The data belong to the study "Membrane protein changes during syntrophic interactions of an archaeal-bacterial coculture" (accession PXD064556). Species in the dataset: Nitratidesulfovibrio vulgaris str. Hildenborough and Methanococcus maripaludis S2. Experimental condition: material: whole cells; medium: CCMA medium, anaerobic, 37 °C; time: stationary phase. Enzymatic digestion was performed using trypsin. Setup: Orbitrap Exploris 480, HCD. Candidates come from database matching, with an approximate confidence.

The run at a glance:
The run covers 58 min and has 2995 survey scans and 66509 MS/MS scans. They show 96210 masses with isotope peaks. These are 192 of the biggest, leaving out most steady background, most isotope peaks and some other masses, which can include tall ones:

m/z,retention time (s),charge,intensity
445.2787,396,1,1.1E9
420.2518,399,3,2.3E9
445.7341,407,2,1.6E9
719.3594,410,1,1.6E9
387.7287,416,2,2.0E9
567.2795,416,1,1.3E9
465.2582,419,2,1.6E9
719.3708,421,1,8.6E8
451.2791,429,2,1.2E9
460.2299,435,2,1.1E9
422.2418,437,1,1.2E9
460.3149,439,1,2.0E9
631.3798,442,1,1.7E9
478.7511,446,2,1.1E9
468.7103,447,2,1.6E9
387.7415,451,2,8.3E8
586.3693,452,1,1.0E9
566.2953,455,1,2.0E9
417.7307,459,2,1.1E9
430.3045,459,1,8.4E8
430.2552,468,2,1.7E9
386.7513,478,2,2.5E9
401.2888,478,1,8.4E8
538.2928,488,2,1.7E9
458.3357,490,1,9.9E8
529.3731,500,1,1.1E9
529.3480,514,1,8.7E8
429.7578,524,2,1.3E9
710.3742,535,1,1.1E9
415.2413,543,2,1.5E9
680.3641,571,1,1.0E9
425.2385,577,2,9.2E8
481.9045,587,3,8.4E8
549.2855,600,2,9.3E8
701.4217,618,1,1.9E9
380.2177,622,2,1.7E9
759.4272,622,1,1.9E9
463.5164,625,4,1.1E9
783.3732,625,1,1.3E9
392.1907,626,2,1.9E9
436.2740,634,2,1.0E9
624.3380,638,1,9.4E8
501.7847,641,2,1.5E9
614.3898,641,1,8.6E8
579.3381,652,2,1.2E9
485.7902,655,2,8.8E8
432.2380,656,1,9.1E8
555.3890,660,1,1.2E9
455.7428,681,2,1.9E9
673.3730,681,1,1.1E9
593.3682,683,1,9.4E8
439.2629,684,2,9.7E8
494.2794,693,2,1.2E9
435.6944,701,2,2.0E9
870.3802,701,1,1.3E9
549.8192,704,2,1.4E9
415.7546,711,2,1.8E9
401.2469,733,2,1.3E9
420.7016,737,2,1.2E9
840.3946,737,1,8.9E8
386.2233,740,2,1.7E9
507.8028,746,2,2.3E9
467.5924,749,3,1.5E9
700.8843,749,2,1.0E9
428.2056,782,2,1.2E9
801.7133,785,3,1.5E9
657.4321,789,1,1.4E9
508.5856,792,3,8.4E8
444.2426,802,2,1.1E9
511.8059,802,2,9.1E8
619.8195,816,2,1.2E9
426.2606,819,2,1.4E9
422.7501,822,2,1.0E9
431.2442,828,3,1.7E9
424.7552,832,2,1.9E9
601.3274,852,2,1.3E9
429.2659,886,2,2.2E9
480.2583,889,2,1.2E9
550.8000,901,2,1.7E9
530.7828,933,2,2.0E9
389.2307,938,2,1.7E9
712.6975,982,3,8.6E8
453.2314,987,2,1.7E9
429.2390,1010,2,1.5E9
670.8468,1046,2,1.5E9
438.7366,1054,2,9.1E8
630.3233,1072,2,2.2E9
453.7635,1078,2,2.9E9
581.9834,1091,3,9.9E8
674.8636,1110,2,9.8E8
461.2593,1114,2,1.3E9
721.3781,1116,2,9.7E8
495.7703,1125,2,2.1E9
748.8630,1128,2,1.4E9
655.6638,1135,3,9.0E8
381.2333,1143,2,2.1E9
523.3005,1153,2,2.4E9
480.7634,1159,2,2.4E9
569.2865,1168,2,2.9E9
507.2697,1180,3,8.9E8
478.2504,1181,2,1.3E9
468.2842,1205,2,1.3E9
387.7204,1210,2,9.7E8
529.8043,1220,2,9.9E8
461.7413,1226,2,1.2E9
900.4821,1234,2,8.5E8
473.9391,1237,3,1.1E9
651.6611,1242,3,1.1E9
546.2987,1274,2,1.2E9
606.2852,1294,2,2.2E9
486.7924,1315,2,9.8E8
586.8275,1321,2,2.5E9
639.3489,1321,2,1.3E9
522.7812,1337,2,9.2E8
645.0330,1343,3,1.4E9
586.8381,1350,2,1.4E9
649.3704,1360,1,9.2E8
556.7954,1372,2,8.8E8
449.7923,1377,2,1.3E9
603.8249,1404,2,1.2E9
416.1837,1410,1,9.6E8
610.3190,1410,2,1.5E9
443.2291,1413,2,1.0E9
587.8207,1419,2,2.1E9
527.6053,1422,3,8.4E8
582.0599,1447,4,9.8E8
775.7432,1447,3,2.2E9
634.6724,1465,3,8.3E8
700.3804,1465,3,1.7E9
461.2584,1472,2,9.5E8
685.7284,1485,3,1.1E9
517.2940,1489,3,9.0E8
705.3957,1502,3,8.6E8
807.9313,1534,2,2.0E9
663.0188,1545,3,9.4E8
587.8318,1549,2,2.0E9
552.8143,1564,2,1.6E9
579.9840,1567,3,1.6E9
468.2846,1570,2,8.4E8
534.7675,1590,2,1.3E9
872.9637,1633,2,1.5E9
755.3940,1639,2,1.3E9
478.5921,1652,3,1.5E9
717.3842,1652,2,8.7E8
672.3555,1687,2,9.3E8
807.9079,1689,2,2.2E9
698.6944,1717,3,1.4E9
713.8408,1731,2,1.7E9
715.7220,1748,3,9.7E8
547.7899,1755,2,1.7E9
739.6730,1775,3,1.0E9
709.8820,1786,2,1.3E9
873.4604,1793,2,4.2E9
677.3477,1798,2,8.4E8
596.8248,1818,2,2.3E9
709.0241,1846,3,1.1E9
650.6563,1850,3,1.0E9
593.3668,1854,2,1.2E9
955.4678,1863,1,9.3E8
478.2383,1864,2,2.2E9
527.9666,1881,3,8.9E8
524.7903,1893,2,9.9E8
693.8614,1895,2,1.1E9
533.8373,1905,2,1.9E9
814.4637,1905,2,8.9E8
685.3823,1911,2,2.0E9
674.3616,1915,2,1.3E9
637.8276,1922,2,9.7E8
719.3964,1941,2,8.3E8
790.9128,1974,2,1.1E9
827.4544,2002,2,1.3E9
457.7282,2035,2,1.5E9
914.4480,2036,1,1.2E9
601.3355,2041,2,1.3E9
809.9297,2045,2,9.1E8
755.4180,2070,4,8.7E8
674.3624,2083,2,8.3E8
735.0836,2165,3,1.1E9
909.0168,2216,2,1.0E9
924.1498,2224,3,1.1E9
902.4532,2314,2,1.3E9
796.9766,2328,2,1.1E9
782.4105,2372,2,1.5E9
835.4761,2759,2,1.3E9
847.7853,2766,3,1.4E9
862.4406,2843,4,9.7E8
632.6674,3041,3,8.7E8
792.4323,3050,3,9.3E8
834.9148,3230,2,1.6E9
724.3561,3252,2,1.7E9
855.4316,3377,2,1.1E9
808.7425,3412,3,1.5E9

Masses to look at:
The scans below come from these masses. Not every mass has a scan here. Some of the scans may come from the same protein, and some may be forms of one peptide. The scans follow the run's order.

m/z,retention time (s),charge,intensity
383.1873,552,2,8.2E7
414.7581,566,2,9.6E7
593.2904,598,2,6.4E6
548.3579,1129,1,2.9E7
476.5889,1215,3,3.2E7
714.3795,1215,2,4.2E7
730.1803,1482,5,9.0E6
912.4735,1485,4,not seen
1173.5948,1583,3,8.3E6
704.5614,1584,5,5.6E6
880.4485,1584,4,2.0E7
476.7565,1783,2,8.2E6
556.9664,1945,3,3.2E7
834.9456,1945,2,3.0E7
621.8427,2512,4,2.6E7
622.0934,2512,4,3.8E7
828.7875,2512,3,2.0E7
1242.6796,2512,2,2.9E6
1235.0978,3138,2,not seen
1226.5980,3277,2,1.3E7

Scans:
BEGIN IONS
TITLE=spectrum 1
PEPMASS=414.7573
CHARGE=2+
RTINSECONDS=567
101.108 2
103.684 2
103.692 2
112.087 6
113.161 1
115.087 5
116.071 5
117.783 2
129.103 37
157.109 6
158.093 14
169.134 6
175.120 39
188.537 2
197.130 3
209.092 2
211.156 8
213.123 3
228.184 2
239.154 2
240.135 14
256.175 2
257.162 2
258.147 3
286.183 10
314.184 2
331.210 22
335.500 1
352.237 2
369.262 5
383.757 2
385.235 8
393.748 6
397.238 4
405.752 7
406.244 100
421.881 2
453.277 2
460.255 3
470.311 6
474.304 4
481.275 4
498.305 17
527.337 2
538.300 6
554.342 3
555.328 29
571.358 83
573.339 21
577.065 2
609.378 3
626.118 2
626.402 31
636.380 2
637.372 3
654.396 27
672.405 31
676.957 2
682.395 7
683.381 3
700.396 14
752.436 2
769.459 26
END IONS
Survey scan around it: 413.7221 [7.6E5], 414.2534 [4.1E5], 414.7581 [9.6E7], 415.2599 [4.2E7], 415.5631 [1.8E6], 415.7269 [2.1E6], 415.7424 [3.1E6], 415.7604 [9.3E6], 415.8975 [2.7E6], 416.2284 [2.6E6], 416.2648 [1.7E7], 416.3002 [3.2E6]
Likeliest peptide: RVLEGVR
Confidence in the match: confident, 99%
From: Phosphoribosylformylglycinamidine synthase subunit PurL (purL, A0A0H3A5G7, Nitratidesulfovibrio vulgaris)
Assignments: 112.087 is imm. R-NH3, 157.109 is y1-H2O, 158.093 is y1-NH3, 175.120 is y1, 228.184 is a2, 239.154 is b2-NH3, 256.175 is b2, 257.162 is y2-NH3, 314.184 is y3-NH3, 331.210 is y3, 352.237 is b3-NH3, 369.262 is b3, 405.752 is parent-H2O++, 406.244 is parent-NH3++, 460.255 is y4, 470.311 is a4, 481.275 is b4-NH3, 498.305 is b4, 538.300 is b5-NH3, 555.328 is b5, 573.339 is y5, 626.402 is a6, 636.380 is b6-H2O, 637.372 is b6-NH3, 654.396 is b6, 672.405 is y6

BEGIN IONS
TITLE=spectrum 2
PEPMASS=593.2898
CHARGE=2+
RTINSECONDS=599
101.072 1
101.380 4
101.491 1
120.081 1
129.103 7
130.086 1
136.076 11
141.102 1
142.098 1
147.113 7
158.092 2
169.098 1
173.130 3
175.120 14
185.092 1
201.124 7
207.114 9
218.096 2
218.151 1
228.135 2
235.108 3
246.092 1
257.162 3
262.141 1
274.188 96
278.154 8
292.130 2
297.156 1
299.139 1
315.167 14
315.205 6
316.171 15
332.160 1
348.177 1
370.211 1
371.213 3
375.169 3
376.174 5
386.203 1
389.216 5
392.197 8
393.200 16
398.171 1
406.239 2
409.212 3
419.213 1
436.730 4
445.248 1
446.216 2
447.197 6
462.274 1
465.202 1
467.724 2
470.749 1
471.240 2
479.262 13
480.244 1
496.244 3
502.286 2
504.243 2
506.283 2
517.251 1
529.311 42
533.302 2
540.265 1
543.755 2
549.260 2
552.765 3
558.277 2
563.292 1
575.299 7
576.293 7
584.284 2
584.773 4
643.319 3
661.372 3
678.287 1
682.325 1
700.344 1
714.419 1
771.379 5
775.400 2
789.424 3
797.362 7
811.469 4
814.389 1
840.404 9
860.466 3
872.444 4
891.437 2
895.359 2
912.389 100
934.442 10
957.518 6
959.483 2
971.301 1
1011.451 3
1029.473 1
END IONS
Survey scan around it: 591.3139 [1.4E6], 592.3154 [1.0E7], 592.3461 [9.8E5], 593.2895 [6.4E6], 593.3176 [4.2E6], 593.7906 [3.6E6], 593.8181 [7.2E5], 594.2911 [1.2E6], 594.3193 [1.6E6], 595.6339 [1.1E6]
Likeliest peptide: AYYQRDDVR
Confidence in the match: confident, 99%
From: Phosphoribosylformylglycinamidine synthase subunit PurL (purL, A0A0H3A5G7, Nitratidesulfovibrio vulgaris)
Assignments: 101.072 is imm. Q, 136.076 is imm. Y, 158.092 is y1-NH3, 175.120 is y1, 207.114 is a2, 235.108 is b2, 257.162 is y2-NH3, 274.188 is y2, 292.130 is internal-YQ, 389.216 is y3, 398.171 is b3, 467.724 is y7-NH3++, 504.243 is y4, 549.260 is y8-NH3++, 584.284 is parent-H2O++, 584.773 is parent-NH3++, 643.319 is y5-NH3, 771.379 is y6-NH3, 797.362 is b6, 895.359 is b7-NH3, 912.389 is b7, 934.442 is y7-NH3, 1011.451 is b8

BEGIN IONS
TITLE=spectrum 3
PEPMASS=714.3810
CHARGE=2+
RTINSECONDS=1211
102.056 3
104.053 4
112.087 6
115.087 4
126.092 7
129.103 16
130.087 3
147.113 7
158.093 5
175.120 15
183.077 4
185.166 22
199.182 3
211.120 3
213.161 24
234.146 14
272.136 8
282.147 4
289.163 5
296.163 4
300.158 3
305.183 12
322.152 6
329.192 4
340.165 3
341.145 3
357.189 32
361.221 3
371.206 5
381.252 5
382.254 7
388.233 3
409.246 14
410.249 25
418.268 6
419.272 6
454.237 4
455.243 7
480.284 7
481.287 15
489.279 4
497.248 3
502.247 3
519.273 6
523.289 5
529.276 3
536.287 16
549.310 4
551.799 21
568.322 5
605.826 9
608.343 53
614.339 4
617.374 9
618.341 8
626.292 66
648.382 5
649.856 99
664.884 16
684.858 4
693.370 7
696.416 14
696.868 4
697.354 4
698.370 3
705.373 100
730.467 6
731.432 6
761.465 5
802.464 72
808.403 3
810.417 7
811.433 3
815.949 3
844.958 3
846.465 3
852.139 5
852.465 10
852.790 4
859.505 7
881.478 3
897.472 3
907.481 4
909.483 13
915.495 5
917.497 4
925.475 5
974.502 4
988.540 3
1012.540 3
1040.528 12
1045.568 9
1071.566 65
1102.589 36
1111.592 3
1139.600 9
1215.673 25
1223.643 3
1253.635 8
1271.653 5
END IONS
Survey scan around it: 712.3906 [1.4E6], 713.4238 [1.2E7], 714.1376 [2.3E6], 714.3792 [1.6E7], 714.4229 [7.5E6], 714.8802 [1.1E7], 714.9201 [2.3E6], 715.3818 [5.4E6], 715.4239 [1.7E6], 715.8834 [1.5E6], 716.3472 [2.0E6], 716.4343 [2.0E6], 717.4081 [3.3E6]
Likeliest peptide: EARPGDAIVMVGGR
Confidence in the match: confident, 99%
From: Phosphoribosylformylglycinamidine synthase subunit PurL (purL, A0A0H3A5G7, Nitratidesulfovibrio vulgaris)
Assignments: 102.056 is a1, 104.053 is imm. M, 112.087 is imm. R-NH3, 158.093 is y1-NH3, 175.120 is y1, 183.077 is b2-H2O, 272.136 is y3-NH3, 289.163 is y3, 300.158 is internal-DAI, 329.192 is a3, 340.165 is b3-NH3, 341.145 is internal-PGDA, 357.189 is b3, 371.206 is y4-NH3, 388.233 is y4, 455.243 is b9++, 502.247 is y5-NH3, 519.273 is y5, 536.287 is y11++, 605.826 is y12-NH3++, 614.339 is y12++, 618.341 is y6, 626.292 is b6, 649.856 is y13++, 705.373 is parent-H2O++, 731.432 is y7, 802.464 is y8, 810.417 is b8, 909.483 is b9, 917.497 is y9, 1040.528 is b10, 1071.566 is y11, 1111.592 is a11, 1139.600 is b11, 1253.635 is b13
Another precursor seems to contribute: VLLGGEEIKQSVR (2+), giving 213.161 is b2, 361.221 is y3, 489.279 is y4, 617.374 is y5, 698.370 is b7, 859.505 is y7, 988.540 is y8, 1045.568 is y9, 1102.589 is y10, 1215.673 is y11

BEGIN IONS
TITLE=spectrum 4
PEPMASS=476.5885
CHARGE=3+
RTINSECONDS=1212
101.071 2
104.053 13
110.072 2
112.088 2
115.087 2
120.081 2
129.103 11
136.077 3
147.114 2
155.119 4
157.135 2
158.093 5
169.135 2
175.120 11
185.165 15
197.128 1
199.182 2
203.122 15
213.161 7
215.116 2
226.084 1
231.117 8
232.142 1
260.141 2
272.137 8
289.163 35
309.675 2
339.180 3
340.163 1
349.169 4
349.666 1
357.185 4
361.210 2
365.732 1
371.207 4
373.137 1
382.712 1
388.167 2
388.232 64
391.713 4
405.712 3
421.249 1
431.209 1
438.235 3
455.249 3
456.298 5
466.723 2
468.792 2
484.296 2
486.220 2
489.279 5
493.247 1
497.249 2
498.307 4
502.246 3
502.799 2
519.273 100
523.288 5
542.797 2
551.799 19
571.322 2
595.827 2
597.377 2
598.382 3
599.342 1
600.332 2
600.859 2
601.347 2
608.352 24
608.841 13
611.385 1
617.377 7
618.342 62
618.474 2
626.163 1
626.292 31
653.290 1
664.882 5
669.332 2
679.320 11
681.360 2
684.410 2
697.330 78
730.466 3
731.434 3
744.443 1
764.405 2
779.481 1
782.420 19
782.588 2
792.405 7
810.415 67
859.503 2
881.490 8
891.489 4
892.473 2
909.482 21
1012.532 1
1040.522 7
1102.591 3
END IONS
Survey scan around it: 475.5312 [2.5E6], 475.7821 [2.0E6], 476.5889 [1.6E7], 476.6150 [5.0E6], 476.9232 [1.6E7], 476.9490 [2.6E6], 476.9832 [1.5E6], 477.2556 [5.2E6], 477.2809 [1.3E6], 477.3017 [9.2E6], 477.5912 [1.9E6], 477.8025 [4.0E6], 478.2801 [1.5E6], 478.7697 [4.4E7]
The same neutral mass as scan 3, at another charge and at about the same time. The peaks in common include scan 3's b9++, b10, y1, y3, y4, y5, y6 and y7.
Likeliest peptide: EARPGDAIVMVGGR
Confidence in the match: confident, 99%
From: Phosphoribosylformylglycinamidine synthase subunit PurL (purL, A0A0H3A5G7, Nitratidesulfovibrio vulgaris)
Assignments: 104.053 is imm. M, 112.088 is imm. R-NH3, 158.093 is y1-NH3, 175.120 is y1, 203.122 is internal-VM-CO, 215.116 is y2-NH3, 231.117 is internal-VM, 232.142 is y2, 260.141 is y5++, 272.137 is y3-NH3, 289.163 is y3, 309.675 is y6++, 339.180 is b3-H2O, 340.163 is b3-NH3, 349.169 is b7++, 371.207 is y4-NH3, 388.232 is y4, 405.712 is b8++, 455.249 is b9++, 502.246 is y5-NH3, 519.273 is y5, 618.342 is y6, 626.292 is b6, 669.332 is a7, 679.320 is b7-H2O, 697.330 is b7, 731.434 is y7, 782.420 is a8, 792.405 is b8-H2O, 810.415 is b8, 881.490 is a9, 909.482 is b9, 1012.532 is a10, 1040.522 is b10
Another precursor seems to contribute: VLLGGEEIKQSVR (3+), giving 213.161 is b2, 489.279 is y4, 617.377 is y5, 730.466 is y6, 859.503 is y7, 1102.591 is y10

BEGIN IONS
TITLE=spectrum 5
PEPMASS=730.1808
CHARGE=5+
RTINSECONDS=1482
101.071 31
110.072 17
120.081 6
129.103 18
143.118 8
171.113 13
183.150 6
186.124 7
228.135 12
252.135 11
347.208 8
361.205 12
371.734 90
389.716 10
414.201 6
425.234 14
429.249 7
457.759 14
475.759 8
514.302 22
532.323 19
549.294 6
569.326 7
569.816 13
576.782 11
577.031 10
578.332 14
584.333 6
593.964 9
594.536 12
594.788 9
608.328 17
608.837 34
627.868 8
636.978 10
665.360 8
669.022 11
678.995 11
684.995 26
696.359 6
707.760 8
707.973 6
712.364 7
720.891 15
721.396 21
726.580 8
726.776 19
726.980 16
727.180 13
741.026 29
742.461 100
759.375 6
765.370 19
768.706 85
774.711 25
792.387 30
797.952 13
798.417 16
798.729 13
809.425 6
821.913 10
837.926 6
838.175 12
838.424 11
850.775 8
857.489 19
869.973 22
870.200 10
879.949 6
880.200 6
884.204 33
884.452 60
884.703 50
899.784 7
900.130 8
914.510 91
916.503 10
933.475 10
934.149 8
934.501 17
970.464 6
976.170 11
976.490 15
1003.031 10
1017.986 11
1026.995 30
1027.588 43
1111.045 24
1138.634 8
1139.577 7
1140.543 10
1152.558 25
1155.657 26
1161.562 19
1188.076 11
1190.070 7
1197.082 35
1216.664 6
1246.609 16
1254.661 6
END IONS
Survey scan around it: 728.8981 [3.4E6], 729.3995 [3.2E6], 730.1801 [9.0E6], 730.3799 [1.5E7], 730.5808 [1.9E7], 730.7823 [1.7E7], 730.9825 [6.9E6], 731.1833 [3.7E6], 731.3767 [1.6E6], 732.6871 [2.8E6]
Likeliest peptide: IGKDGIHGATFSSEELHEGSPATAVQIGDPITQRK
Confidence in the match: confident, 99%
From: Phosphoribosylformylglycinamidine synthase subunit PurL (purL, A0A0H3A5G7, Nitratidesulfovibrio vulgaris)
Assignments: 101.071 is imm. Q, 110.072 is imm. H, 120.081 is imm. F, 129.103 is y1-H2O, 143.118 is a2, 171.113 is b2, 186.124 is internal-GK, 228.135 is internal-VQ, 361.205 is b7++, 371.734 is y6++, 389.716 is b8++, 414.201 is internal-QIGD, 425.234 is b9++, 429.249 is y7++, 457.759 is y8++, 475.759 is b10++, 514.302 is y9++, 532.323 is y4, 549.294 is b11++, 569.326 is y10-H2O++, 569.816 is y10-NH3++, 578.332 is y10++, 593.964 is b17+++, 627.868 is y11++, 636.978 is b18+++, 669.022 is y19+++, 684.995 is b20+++, 721.396 is b7, 726.580 is parent-H2O^5, 726.776 is parent-NH3^5, 726.980 is parent-NH3^5 iso1, 727.180 is parent-NH3^5 iso2, 741.026 is b22+++, 742.461 is y6, 765.370 is b15++, 774.711 is b23+++, 797.952 is y15++, 821.913 is b16++, 850.775 is y24+++, 857.489 is y7, 869.973 is y17++, 899.784 is y25+++, 914.510 is y8, 933.475 is y26+++, 934.501 is y18++, 976.170 is y28+++, 1003.031 is y19++, 1017.986 is b20-H2O++, 1026.995 is b20++, 1027.588 is y9, 1111.045 is b22++, 1138.634 is y10-NH3, 1152.558 is b23-H2O++, 1155.657 is y10, 1161.562 is b23++, 1188.076 is b24-H2O++, 1197.082 is b24++, 1246.609 is b25++

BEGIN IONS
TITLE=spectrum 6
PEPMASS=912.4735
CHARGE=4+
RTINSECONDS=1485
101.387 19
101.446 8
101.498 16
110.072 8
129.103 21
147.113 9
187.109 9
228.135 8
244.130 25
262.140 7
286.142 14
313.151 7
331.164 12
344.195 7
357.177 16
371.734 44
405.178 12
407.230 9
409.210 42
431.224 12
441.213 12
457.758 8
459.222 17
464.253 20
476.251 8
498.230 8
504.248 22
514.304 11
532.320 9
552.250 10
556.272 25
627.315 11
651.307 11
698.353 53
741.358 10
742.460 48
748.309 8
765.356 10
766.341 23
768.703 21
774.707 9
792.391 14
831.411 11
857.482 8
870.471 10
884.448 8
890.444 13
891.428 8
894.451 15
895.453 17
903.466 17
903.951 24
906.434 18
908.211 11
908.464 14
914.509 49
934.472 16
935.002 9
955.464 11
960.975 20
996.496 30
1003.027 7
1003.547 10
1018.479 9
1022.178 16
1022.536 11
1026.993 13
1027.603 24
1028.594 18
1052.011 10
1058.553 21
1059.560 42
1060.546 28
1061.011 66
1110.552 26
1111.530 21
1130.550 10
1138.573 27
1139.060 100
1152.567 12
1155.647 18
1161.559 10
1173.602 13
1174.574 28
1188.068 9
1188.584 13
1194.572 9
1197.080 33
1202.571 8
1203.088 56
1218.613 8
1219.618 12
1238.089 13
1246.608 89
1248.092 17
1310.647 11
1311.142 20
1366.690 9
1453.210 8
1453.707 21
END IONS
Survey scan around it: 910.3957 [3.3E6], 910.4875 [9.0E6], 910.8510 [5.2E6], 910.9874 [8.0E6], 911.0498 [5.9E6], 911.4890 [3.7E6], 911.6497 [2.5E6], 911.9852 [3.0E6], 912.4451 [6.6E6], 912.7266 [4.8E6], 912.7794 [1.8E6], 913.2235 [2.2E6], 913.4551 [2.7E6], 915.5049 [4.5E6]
The same neutral mass as scan 5, in a different charge state and at about the same time. The peaks in common include scan 5's y6++, y7, y8, y8++, y9, y9++, y10 and y19++.
Likeliest peptide: IGKDGIHGATFSSEELHEGSPATAVQIGDPITQRK
Confidence in the match: probable, 90%
From: Phosphoribosylformylglycinamidine synthase subunit PurL (purL, A0A0H3A5G7, Nitratidesulfovibrio vulgaris)
Assignments: 110.072 is imm. H, 129.103 is y1-H2O, 147.113 is y1, 286.142 is internal-DGI, 313.151 is internal-GSPA, 357.177 is internal-SPAT, 371.734 is y6++, 457.758 is y8++, 514.304 is y9++, 532.320 is y4, 627.315 is b13-H2O++, 742.460 is y6, 765.356 is b15++, 774.707 is b23+++, 831.411 is b25+++, 857.482 is y7, 890.444 is b17++, 908.211 is parent-NH3++++, 908.464 is parent-NH3++++ iso1, 914.509 is y8, 1003.027 is y19++, 1018.479 is b20-NH3++, 1026.993 is b20++, 1027.603 is y9, 1059.560 is y20++, 1152.567 is b23-H2O++, 1155.647 is y10, 1161.559 is b23++, 1188.068 is b24-H2O++, 1197.080 is b24++, 1238.089 is b25-NH3++, 1246.608 is b25++, 1310.647 is b26++, 1311.142 is b26++ iso1, 1453.210 is b29++, 1453.707 is b29++ iso1
Another precursor seems to contribute: SGVSGAGVEASQTTHFANVNENIGPYK (3+), giving 244.130 is b3, 331.164 is b4, 407.230 is y3, 459.222 is b6, 464.253 is y4, 934.472 is y8, 1218.613 is y11

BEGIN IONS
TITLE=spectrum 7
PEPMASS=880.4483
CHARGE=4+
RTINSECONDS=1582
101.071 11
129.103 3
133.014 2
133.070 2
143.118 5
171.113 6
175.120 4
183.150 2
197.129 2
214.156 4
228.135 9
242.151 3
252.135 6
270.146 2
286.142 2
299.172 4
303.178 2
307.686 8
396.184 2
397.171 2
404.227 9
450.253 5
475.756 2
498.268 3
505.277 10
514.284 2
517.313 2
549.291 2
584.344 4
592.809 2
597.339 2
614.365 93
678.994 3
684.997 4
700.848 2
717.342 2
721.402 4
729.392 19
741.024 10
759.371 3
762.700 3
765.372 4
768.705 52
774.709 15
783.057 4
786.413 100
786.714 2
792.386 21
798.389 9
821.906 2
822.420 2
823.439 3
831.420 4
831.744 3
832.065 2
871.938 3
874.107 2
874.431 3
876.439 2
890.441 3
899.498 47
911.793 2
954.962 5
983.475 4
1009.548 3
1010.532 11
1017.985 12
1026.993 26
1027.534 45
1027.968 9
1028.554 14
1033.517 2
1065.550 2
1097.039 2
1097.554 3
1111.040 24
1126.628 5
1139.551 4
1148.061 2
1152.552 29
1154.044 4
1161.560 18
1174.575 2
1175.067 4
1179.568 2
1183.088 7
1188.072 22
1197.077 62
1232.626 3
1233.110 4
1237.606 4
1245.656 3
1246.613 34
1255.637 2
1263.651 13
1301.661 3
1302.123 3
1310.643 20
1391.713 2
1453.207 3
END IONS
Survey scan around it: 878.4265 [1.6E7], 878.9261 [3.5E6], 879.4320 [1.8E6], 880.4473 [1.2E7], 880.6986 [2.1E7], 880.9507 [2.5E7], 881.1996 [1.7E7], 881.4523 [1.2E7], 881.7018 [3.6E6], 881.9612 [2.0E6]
Relative to scan 6, this peptide measures about 128.10 Da lighter. Shared peaks include scan 6's b17++, b20++, b23++, b23+++, b24++, b25++, b26++ and b29++. Moved by the same mass, divided by the ion's charge: scan 6's y4 to 404.227 (y3 here), y6 to 614.365 (y5 here), y6++ to 307.686 (y5++ here), y7 to 729.392 (y6 here), y8 to 786.413 (y7 here).
Likeliest peptide: IGKDGIHGATFSSEELHEGSPATAVQIGDPITQR
Confidence in the match: confident, 99%
From: Phosphoribosylformylglycinamidine synthase subunit PurL (purL, A0A0H3A5G7, Nitratidesulfovibrio vulgaris)
Assignments: 101.071 is imm. Q, 143.118 is a2, 171.113 is b2, 175.120 is y1, 214.156 is internal-QI-CO, 228.135 is internal-VQ, 242.151 is internal-QI, 252.135 is internal-PAT-H2O, 270.146 is internal-PAT, 286.142 is internal-DGI, 299.172 is y5-NH3++, 303.178 is y2, 307.686 is y5++, 404.227 is y3, 450.253 is y8++, 475.756 is b10++, 505.277 is y9-H2O++, 514.284 is y9++, 517.313 is y4, 549.291 is b11++, 584.344 is b6, 592.809 is b12++, 597.339 is y5-NH3, 614.365 is y5, 684.997 is b20+++, 700.848 is b14++, 717.342 is b21+++, 721.402 is b7, 729.392 is y6, 741.024 is b22+++, 765.372 is b15++, 774.709 is b23+++, 786.413 is y7, 798.389 is b24+++, 821.906 is b16++, 890.441 is b17++, 899.498 is y8, 911.793 is b27+++, 954.962 is b18++, 983.475 is b19++, 1009.548 is y9-H2O, 1010.532 is y9-NH3, 1017.985 is b20-H2O++, 1026.993 is b20++, 1111.040 is b22++, 1126.628 is y10, 1152.552 is b23-H2O++, 1161.560 is b23++, 1188.072 is b24-H2O++, 1197.077 is b24++, 1237.606 is b25-H2O++, 1246.613 is b25++, 1302.123 is b26-NH3++, 1310.643 is b26++, 1453.207 is b29++

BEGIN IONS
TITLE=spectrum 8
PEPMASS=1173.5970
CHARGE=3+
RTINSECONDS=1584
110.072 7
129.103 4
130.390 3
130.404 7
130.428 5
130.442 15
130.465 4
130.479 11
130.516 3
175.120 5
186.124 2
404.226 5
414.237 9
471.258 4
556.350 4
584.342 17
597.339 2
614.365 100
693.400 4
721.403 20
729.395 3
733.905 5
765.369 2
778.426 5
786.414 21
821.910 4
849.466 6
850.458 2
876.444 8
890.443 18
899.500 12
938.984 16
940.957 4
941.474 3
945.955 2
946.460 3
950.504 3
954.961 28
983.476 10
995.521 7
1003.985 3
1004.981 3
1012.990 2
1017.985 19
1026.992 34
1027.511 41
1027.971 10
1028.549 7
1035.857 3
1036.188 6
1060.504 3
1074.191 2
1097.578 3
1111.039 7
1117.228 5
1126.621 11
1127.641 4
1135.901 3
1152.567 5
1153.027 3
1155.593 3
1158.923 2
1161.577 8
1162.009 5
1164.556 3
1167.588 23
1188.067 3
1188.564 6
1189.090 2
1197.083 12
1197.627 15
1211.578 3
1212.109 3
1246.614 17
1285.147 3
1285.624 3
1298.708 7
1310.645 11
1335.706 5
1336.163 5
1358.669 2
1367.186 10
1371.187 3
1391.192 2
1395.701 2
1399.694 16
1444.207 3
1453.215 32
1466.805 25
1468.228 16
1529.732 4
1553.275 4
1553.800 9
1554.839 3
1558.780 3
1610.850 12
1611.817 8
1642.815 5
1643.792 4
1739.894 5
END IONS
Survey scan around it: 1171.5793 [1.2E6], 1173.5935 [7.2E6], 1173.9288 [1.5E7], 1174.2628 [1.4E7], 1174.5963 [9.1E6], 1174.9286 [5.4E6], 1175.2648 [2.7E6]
Same neutral mass as scan 7, at another charge and at about the same time. The peaks in common include that scan's b29++, y1, y3, y5, y6, y7, y8 and y10.
Likeliest peptide: IGKDGIHGATFSSEELHEGSPATAVQIGDPITQR
Confidence in the match: confident, 99%
From: Phosphoribosylformylglycinamidine synthase subunit PurL (purL, A0A0H3A5G7, Nitratidesulfovibrio vulgaris)
Assignments: 110.072 is imm. H, 175.120 is y1, 186.124 is internal-GK, 404.226 is y3, 414.237 is b4, 471.258 is b5, 556.350 is a6, 584.342 is b6, 597.339 is y5-NH3, 614.365 is y5, 721.403 is b7, 729.395 is y6, 733.905 is y14++, 765.369 is b15++, 778.426 is b8, 786.414 is y7, 821.910 is b16++, 849.466 is b9, 890.443 is b17++, 899.500 is y8, 938.984 is y18++, 945.955 is b18-H2O++, 946.460 is b18-NH3++, 950.504 is b10, 954.961 is b18++, 983.476 is b19++, 995.521 is y19++, 1017.985 is b20-H2O++, 1026.992 is b20++, 1074.191 is y31+++, 1097.578 is b11, 1111.039 is b22++, 1126.621 is y10, 1135.901 is y33+++, 1152.567 is b23-H2O++, 1167.588 is parent-H2O+++, 1188.067 is b24-H2O++, 1188.564 is b24-NH3++, 1197.083 is b24++, 1246.614 is b25++, 1285.147 is y24++, 1298.708 is y12, 1310.645 is b26++, 1358.669 is b27-NH3++, 1367.186 is b27++, 1371.187 is y26++, 1391.192 is y27-NH3++, 1395.701 is b28++, 1399.694 is y27++, 1444.207 is b29-H2O++, 1453.215 is b29++, 1466.805 is y14, 1468.228 is y28++, 1529.732 is b15, 1553.275 is y30++, 1610.850 is y16, 1642.815 is b16, 1739.894 is y17

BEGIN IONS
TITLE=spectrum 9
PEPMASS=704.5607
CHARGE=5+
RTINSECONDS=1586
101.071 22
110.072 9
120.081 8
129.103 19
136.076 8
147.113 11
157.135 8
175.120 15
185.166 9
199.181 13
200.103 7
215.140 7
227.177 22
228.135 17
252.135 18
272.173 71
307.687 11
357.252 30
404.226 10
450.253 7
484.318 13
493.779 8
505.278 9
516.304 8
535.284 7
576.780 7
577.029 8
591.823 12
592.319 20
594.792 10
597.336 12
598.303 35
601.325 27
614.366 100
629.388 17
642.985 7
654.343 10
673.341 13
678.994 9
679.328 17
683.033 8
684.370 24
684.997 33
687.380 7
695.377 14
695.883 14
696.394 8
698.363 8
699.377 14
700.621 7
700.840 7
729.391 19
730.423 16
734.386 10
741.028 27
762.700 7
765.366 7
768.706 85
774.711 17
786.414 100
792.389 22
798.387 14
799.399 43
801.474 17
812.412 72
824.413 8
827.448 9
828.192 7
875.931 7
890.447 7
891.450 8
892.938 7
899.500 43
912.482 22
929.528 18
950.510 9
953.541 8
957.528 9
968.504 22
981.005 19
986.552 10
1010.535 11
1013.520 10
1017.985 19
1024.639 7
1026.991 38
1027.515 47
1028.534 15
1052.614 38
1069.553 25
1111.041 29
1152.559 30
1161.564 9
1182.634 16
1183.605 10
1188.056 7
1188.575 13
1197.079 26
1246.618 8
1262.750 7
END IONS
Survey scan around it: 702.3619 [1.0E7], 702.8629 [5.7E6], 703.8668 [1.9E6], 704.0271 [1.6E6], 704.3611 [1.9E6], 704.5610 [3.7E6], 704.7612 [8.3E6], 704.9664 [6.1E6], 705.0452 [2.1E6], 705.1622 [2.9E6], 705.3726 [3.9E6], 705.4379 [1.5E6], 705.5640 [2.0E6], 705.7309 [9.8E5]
Same neutral mass as scan 8, at another charge and at about the same time. Shared peaks include scan 8's b24++, b25++, y1, y3, y5, y6, y7 and y8.
Likeliest peptide: IGKDGIHGATFSSEELHEGSPATAVQIGDPITQR
Confidence in the match: probable, 90%
From: Phosphoribosylformylglycinamidine synthase subunit PurL (purL, A0A0H3A5G7, Nitratidesulfovibrio vulgaris)
Assignments: 101.071 is imm. Q, 110.072 is imm. H, 120.081 is imm. F, 175.120 is y1, 307.687 is y5++, 404.226 is y3, 450.253 is y8++, 505.278 is y9-H2O++, 597.336 is y5-NH3, 614.366 is y5, 684.997 is b20+++, 700.840 is b14++, 729.391 is y6, 741.028 is b22+++, 765.366 is b15++, 774.711 is b23+++, 786.414 is y7, 798.387 is b24+++, 890.447 is b17++, 899.500 is y8, 950.510 is b10, 1010.535 is y9-NH3, 1017.985 is b20-H2O++, 1026.991 is b20++, 1111.041 is b22++, 1152.559 is b23-H2O++, 1161.564 is b23++, 1188.056 is b24-H2O++, 1188.575 is b24-NH3++, 1197.079 is b24++, 1246.618 is b25++

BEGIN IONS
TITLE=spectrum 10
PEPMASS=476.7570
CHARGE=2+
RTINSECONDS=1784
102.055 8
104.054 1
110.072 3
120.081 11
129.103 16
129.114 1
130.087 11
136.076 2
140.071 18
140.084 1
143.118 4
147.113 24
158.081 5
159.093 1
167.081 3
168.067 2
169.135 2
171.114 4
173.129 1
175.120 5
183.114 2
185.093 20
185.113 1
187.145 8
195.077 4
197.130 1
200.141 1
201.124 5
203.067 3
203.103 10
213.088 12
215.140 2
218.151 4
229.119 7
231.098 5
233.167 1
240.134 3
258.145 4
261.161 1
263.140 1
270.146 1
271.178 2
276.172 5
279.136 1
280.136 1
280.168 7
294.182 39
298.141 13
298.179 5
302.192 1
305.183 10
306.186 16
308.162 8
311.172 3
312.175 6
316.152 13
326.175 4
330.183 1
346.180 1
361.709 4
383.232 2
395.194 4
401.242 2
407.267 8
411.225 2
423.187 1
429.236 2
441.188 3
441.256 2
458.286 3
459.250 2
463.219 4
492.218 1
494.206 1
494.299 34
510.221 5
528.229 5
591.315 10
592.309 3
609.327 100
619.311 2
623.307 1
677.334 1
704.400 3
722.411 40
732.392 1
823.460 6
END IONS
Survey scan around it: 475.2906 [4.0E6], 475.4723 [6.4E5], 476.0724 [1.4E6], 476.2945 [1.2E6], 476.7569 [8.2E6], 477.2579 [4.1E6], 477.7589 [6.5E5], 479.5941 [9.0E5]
Likeliest peptide: ETIDSLFK
Confidence in the match: confident, 99%
From: Phosphoribosylformylglycinamidine synthase subunit PurL (purL, A0A0H3A5G7, Nitratidesulfovibrio vulgaris)
Assignments: 102.055 is a1, 120.081 is imm. F, 129.103 is y1-H2O, 130.087 is y1-NH3, 147.113 is y1, 173.129 is internal-SL-CO, 183.114 is internal-SL-H2O, 187.145 is internal-TI-CO, 197.130 is internal-TI-H2O, 201.124 is internal-SL, 203.067 is internal-DS, 203.103 is a2, 213.088 is b2-H2O, 215.140 is internal-TI, 229.119 is internal-ID, 231.098 is b2, 233.167 is internal-LF-CO, 261.161 is internal-LF, 276.172 is y2-H2O, 294.182 is y2, 298.141 is internal-IDS-H2O, 316.152 is internal-IDS, 326.175 is b3-H2O, 361.709 is y6++, 407.267 is y3, 429.236 is internal-IDSL, 463.219 is internal-DSLF, 494.299 is y4, 528.229 is b5-H2O, 591.315 is y5-H2O, 609.327 is y5, 704.400 is y6-H2O, 722.411 is y6, 823.460 is y7

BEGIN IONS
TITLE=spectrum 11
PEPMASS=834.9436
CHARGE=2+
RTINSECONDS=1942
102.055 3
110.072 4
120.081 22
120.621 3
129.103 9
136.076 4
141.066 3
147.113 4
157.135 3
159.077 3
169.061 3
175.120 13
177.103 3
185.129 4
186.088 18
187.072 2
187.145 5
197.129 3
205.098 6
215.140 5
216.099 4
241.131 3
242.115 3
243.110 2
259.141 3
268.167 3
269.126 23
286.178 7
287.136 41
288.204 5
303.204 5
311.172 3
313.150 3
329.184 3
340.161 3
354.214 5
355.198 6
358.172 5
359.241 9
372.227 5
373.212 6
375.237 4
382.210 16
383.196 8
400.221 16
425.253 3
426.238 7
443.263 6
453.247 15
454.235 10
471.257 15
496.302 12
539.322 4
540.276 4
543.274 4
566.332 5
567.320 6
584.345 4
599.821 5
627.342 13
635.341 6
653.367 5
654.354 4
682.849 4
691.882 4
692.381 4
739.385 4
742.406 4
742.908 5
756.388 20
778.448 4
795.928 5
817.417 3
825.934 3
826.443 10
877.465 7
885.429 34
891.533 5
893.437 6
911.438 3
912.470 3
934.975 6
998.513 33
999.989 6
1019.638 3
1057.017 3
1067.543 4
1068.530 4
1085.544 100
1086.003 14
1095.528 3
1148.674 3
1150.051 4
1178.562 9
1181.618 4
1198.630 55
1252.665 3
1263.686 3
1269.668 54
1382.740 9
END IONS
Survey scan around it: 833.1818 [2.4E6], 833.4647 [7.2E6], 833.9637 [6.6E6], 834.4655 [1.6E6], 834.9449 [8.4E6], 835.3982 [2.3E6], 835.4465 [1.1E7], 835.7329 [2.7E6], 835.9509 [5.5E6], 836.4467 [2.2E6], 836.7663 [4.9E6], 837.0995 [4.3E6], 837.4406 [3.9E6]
Likeliest peptide: ANTLALSLEEMHAIR
Confidence in the match: confident, 98%
From: Phosphoribosylformylglycinamidine synthase subunit PurL (purL, A0A0H3A5G7, Nitratidesulfovibrio vulgaris)
Assignments: 102.055 is imm. E, 110.072 is imm. H, 157.135 is internal-LA-CO, 169.061 is b2-NH3, 175.120 is y1, 185.129 is internal-LA, 186.088 is b2, 187.145 is internal-TL-CO, 197.129 is internal-TL-H2O, 215.140 is internal-TL, 216.099 is internal-NT, 259.141 is a3, 268.167 is internal-TLA-H2O, 269.126 is b3-H2O, 286.178 is internal-TLA, 287.136 is b3, 288.204 is y2, 311.172 is internal-NTL-H2O, 329.184 is internal-NTL, 359.241 is y3, 372.227 is a4, 382.210 is b4-H2O, 383.196 is b4-NH3, 400.221 is b4, 443.263 is a5, 453.247 is b5-H2O, 454.235 is b5-NH3, 471.257 is b5, 496.302 is y4, 543.274 is y9++, 566.332 is b6-H2O, 567.320 is b6-NH3, 584.345 is b6, 599.821 is y10++, 627.342 is y5, 635.341 is y11++, 653.367 is b7-H2O, 654.354 is b7-NH3, 691.882 is y12++, 692.381 is y12++ iso1, 742.406 is y13++, 742.908 is y13++ iso1, 756.388 is y6, 825.934 is parent-H2O++, 885.429 is y7, 998.513 is y8, 1067.543 is y9-H2O, 1085.544 is y9, 1198.630 is y10, 1269.668 is y11, 1382.740 is y12

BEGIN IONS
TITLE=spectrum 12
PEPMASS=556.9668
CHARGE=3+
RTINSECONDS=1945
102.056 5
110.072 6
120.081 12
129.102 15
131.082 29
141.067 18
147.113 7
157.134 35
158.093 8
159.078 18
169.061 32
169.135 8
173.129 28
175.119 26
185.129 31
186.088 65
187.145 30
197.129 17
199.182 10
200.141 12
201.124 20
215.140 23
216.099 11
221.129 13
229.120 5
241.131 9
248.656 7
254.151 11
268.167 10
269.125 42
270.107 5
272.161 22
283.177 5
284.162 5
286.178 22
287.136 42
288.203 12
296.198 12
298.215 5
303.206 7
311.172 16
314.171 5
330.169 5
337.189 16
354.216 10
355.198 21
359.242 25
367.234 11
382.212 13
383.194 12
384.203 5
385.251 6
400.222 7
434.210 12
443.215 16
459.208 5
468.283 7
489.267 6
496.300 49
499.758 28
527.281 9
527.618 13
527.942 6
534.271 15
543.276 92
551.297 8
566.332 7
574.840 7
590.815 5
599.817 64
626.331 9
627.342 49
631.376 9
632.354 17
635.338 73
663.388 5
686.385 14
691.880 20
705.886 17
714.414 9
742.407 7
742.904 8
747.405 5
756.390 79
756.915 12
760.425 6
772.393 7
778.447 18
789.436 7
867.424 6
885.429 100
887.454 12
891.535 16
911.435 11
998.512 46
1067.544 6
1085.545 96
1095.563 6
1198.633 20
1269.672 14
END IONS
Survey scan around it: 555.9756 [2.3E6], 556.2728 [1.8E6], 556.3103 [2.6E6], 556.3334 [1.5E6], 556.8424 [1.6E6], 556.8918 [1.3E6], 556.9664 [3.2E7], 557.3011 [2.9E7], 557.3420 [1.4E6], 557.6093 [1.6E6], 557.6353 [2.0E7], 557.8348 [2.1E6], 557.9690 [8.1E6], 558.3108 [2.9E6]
Same neutral mass as scan 11, in a different charge state and at about the same time. Recurring here: that scan's y9, y9++, y10, y10++, y11, y11++, y12++ and y13++.
Likeliest peptide: ANTLALSLEEMHAIR
Confidence in the match: confident, 99%
From: Phosphoribosylformylglycinamidine synthase subunit PurL (purL, A0A0H3A5G7, Nitratidesulfovibrio vulgaris)
Assignments: 102.056 is imm. E, 110.072 is imm. H, 157.134 is internal-LA-CO, 158.093 is a2, 169.061 is b2-NH3, 173.129 is internal-LS-CO, 175.119 is y1, 185.129 is internal-LA, 186.088 is b2, 187.145 is internal-TL-CO, 197.129 is internal-TL-H2O, 201.124 is internal-LS, 215.140 is internal-TL, 216.099 is internal-NT, 248.656 is y4++, 254.151 is internal-ALS-H2O, 268.167 is internal-TLA-H2O, 269.125 is b3-H2O, 270.107 is b3-NH3, 272.161 is internal-ALS, 286.178 is internal-TLA, 287.136 is b3, 288.203 is y2, 298.215 is internal-LAL, 314.171 is y5++, 330.169 is internal-SLE, 359.242 is y3, 382.212 is b4-H2O, 383.194 is b4-NH3, 400.222 is b4, 434.210 is y7-H2O++, 443.215 is y7++, 459.208 is internal-SLEE, 496.300 is y4, 499.758 is y8++, 534.271 is y9-H2O++, 543.276 is y9++, 566.332 is b6-H2O, 590.815 is y10-H2O++, 599.817 is y10++, 626.331 is y11-H2O++, 627.342 is y5, 635.338 is y11++, 691.880 is y12++, 742.407 is y13++, 742.904 is y13++ iso1, 756.390 is y6, 867.424 is y7-H2O, 885.429 is y7, 998.512 is y8, 1067.544 is y9-H2O, 1085.545 is y9, 1198.633 is y10, 1269.672 is y11

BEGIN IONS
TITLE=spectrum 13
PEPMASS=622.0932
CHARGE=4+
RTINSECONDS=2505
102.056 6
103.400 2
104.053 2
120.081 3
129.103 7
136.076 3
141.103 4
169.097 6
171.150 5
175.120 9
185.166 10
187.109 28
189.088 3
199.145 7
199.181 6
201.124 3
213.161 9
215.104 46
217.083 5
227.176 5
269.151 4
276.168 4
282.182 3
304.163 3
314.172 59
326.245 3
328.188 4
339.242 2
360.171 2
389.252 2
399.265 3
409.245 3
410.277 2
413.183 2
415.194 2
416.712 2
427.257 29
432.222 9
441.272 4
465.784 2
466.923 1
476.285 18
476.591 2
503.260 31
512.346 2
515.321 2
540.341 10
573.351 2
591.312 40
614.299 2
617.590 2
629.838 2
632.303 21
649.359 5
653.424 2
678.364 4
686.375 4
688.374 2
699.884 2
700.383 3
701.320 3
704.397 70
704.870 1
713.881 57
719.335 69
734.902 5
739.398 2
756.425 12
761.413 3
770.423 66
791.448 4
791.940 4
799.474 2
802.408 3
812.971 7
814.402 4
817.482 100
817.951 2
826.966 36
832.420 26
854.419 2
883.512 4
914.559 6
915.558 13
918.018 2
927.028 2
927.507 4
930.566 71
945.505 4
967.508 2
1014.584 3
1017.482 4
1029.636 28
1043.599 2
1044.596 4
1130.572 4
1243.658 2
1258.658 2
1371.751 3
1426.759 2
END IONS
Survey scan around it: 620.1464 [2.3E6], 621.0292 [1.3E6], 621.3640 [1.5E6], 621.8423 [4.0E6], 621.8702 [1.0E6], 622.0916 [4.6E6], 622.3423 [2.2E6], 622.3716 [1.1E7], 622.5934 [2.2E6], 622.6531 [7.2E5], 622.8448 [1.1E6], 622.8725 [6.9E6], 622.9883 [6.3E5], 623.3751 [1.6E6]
Likeliest peptide: APLKYDGLRPWEILLSEAQER at M+1
Confidence in the match: confident, 99%
From: Phosphoribosylformylglycinamidine synthase subunit PurL (purL, A0A0H3A5G7, Nitratidesulfovibrio vulgaris)
Assignments: 102.056 is imm. E, 136.076 is imm. Y, 141.103 is a2, 169.097 is b2, 175.120 is y1, 282.182 is b3, 304.163 is y2, 339.242 is internal-PLK, 360.171 is y6++, 410.277 is b4, 413.183 is internal-PWE, 415.194 is y3-NH3, 416.712 is y7++, 432.222 is y3, 503.260 is y4, 632.303 is y5, 649.359 is b11++, 688.374 is b6, 701.320 is y6-H2O, 704.870 is b12-H2O++, 713.881 is b12++, 719.335 is y6, 761.413 is b13-H2O++, 770.423 is b13++, 814.402 is y7-H2O, 826.966 is b14++, 832.420 is y7, 883.512 is b15++, 918.018 is b16-H2O++, 927.028 is b16++, 945.505 is y8, 1014.584 is b9, 1426.759 is b12

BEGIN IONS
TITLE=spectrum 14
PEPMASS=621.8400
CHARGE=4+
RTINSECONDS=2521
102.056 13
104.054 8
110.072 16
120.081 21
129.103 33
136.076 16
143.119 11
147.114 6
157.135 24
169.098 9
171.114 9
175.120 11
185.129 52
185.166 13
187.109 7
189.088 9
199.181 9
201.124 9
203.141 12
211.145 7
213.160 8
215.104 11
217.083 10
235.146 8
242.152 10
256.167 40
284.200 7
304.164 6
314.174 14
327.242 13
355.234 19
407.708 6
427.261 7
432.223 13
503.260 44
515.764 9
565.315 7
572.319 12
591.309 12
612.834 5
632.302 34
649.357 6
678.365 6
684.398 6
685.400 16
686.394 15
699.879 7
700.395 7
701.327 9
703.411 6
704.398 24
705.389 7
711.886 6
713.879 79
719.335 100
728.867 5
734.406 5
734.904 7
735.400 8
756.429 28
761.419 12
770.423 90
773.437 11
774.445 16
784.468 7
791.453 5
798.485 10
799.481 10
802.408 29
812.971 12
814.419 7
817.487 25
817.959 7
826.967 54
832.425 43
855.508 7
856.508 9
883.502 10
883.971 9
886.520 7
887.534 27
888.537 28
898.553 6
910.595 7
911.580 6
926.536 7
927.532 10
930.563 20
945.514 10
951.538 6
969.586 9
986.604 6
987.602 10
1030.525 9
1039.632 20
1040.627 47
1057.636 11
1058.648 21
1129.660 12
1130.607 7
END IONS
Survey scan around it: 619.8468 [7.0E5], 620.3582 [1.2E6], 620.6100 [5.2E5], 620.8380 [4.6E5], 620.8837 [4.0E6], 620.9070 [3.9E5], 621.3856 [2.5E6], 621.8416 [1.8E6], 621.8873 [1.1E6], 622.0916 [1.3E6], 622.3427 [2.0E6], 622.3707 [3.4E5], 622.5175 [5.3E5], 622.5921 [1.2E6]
Likeliest peptide: APLKYDGLRPWEILLSEAQER
Confidence in the match: confident, 99%
From: Phosphoribosylformylglycinamidine synthase subunit PurL (purL, A0A0H3A5G7, Nitratidesulfovibrio vulgaris)
Assignments: 102.056 is imm. E, 136.076 is imm. Y, 169.098 is b2, 175.120 is y1, 304.164 is y2, 407.708 is y7-H2O++, 432.223 is y3, 503.260 is y4, 632.302 is y5, 649.357 is b11++, 701.327 is y6-H2O, 713.879 is b12++, 719.335 is y6, 761.419 is b13-H2O++, 770.423 is b13++, 817.959 is b14-H2O++, 826.967 is b14++, 832.425 is y7, 883.502 is b15++, 945.514 is y8
Another precursor seems to contribute: DVVILLDSITR (2+), giving 215.104 is b2, 314.174 is b3, 427.261 is b4, 591.309 is y5, 704.398 is y6, 817.487 is y7, 930.563 is y8

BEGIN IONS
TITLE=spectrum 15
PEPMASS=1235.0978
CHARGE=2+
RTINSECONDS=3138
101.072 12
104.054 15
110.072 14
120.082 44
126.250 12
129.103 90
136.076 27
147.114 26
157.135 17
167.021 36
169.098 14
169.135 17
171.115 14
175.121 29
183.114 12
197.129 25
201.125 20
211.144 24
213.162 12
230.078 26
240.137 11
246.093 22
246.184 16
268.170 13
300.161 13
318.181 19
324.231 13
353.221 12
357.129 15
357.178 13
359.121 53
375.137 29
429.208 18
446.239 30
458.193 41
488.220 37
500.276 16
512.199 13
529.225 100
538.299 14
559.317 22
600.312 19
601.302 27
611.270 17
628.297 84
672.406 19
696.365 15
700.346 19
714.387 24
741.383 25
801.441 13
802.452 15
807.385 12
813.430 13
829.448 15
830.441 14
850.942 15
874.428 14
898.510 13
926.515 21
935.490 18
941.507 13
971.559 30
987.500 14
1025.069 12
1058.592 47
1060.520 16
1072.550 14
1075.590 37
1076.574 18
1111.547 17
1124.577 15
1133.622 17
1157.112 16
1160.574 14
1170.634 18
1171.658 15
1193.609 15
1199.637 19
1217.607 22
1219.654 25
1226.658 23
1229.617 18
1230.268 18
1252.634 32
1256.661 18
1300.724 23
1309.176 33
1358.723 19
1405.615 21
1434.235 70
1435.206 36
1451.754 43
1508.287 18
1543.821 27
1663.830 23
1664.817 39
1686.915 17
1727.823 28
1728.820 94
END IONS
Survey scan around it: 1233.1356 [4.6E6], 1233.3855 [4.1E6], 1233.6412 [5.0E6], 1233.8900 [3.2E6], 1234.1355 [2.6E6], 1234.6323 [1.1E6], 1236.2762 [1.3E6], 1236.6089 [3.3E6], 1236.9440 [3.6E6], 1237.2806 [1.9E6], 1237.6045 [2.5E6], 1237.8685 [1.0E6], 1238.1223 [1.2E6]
Likeliest peptide: NDEVAVIPLLSM[+15.9949]SDDELMAFSR at M+1
Confidence in the match: possible, 40%
Alternative assignments: NDEVAVIPLLSMSDDELM[+15.9949]AFSR at M+1 [unlikely, 30%]; none of these [unlikely, 30%]
The doubt is over which residue is modified.
From: Phosphoribosylformylglycinamidine synthase subunit PurL (purL, A0A0H3A5G7, Nitratidesulfovibrio vulgaris), if the peptide is right
Assignments under the best match: 104.054 is imm. M, 120.082 is imm. F, 175.121 is y1, 230.078 is b2, 324.231 is internal-IPL, 359.121 is b3, 458.193 is b4, 512.199 is b5-NH3, 529.225 is b5, 611.270 is b6-NH3, 628.297 is b6, 741.383 is b7, 1111.547 is y20-NH3++, 1133.622 is b11-H2O, 1727.823 is y15, 1728.820 is y15 iso1

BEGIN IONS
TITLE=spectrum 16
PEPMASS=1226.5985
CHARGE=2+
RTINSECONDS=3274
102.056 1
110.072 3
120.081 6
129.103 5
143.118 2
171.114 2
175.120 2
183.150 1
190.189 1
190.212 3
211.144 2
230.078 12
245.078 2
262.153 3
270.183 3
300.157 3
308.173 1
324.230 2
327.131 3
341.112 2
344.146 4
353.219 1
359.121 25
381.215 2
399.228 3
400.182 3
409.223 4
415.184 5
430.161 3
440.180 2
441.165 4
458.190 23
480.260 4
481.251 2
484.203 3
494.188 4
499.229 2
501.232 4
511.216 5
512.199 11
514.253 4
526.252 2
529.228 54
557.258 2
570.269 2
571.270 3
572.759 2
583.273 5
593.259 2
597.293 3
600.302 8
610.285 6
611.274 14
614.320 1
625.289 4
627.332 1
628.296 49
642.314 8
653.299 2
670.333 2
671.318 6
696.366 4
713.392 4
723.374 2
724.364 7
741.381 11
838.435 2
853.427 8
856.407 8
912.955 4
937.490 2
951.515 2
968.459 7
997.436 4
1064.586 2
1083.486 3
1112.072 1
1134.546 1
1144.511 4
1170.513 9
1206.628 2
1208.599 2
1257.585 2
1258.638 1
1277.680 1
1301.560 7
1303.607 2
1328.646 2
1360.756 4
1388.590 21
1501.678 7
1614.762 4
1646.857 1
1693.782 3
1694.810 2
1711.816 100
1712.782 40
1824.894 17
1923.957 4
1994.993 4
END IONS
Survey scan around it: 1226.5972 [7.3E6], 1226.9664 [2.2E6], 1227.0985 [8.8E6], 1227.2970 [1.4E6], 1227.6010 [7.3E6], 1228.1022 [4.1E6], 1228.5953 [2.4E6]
Likeliest peptide: NDEVAVIPLLSMSDDELMAFSR
Confidence in the match: confident, 99%
From: Phosphoribosylformylglycinamidine synthase subunit PurL (purL, A0A0H3A5G7, Nitratidesulfovibrio vulgaris)
Assignments: 102.056 is imm. E, 120.081 is imm. F, 143.118 is internal-VA-CO, 171.114 is internal-VA, 175.120 is y1, 183.150 is internal-IP-CO, 211.144 is internal-IP, 230.078 is b2, 245.078 is internal-DE, 262.153 is y2, 270.183 is internal-VAV, 300.157 is internal-EVA, 324.230 is internal-IPL, 341.112 is b3-H2O, 344.146 is internal-DEV, 359.121 is b3, 399.228 is internal-EVAV, 409.223 is y3, 415.184 is internal-DEVA, 440.180 is b4-H2O, 441.165 is b4-NH3, 458.190 is b4, 480.260 is y4, 501.232 is a5, 511.216 is b5-H2O, 512.199 is b5-NH3, 529.228 is b5, 600.302 is a6, 610.285 is b6-H2O, 611.274 is b6-NH3, 628.296 is b6, 723.374 is b7-H2O, 724.364 is b7-NH3, 741.381 is b7, 838.435 is b8, 853.427 is y7, 856.407 is y15++, 912.955 is y16++, 951.515 is b9, 968.459 is y8, 1083.486 is y9, 1112.072 is y20++, 1170.513 is y10, 1301.560 is y11, 1388.590 is y12, 1501.678 is y13, 1614.762 is y14, 1693.782 is y15-H2O, 1711.816 is y15, 1824.894 is y16, 1923.957 is y17, 1994.993 is y18

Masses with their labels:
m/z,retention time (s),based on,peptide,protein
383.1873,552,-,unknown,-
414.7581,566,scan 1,RVLEGVR,purL
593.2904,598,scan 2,AYYQRDDVR,purL
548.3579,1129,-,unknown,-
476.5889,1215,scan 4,EARPGDAIVMVGGR,purL
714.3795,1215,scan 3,EARPGDAIVMVGGR,purL
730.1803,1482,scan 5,IGKDGIHGATFSSEELHEGSPATAVQIGDPITQRK,purL
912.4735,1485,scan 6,IGKDGIHGATFSSEELHEGSPATAVQIGDPITQRK,purL
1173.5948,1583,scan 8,IGKDGIHGATFSSEELHEGSPATAVQIGDPITQR,purL
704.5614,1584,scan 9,IGKDGIHGATFSSEELHEGSPATAVQIGDPITQR,purL
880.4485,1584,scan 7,IGKDGIHGATFSSEELHEGSPATAVQIGDPITQR,purL
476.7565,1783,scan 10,ETIDSLFK,purL
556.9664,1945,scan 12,ANTLALSLEEMHAIR,purL
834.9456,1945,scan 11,ANTLALSLEEMHAIR,purL
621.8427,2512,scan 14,APLKYDGLRPWEILLSEAQER,purL
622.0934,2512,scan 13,APLKYDGLRPWEILLSEAQER at M+1,purL
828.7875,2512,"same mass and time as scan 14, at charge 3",APLKYDGLRPWEILLSEAQER,purL
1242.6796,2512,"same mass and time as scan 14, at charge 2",APLKYDGLRPWEILLSEAQER,purL
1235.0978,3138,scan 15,NDEVAVIPLLSM[+15.9949]SDDELMAFSR at M+1 (only a guess),"purL, if the peptide is right"
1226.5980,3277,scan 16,NDEVAVIPLLSMSDDELMAFSR,purL

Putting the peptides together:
- Scans 1, 2, 3, 4, 5, 6, 7, 8, 9, 10, 11, 12, 13, 14 and 16: 9 peptides of Phosphoribosylformylglycinamidine synthase subunit PurL (purL, A0A0H3A5G7, Nitratidesulfovibrio vulgaris). These scans cover residues 175-220, 268-275, 380-386, 438-486 and 532-552 of its 993 residues. Scan 15 may belong here too.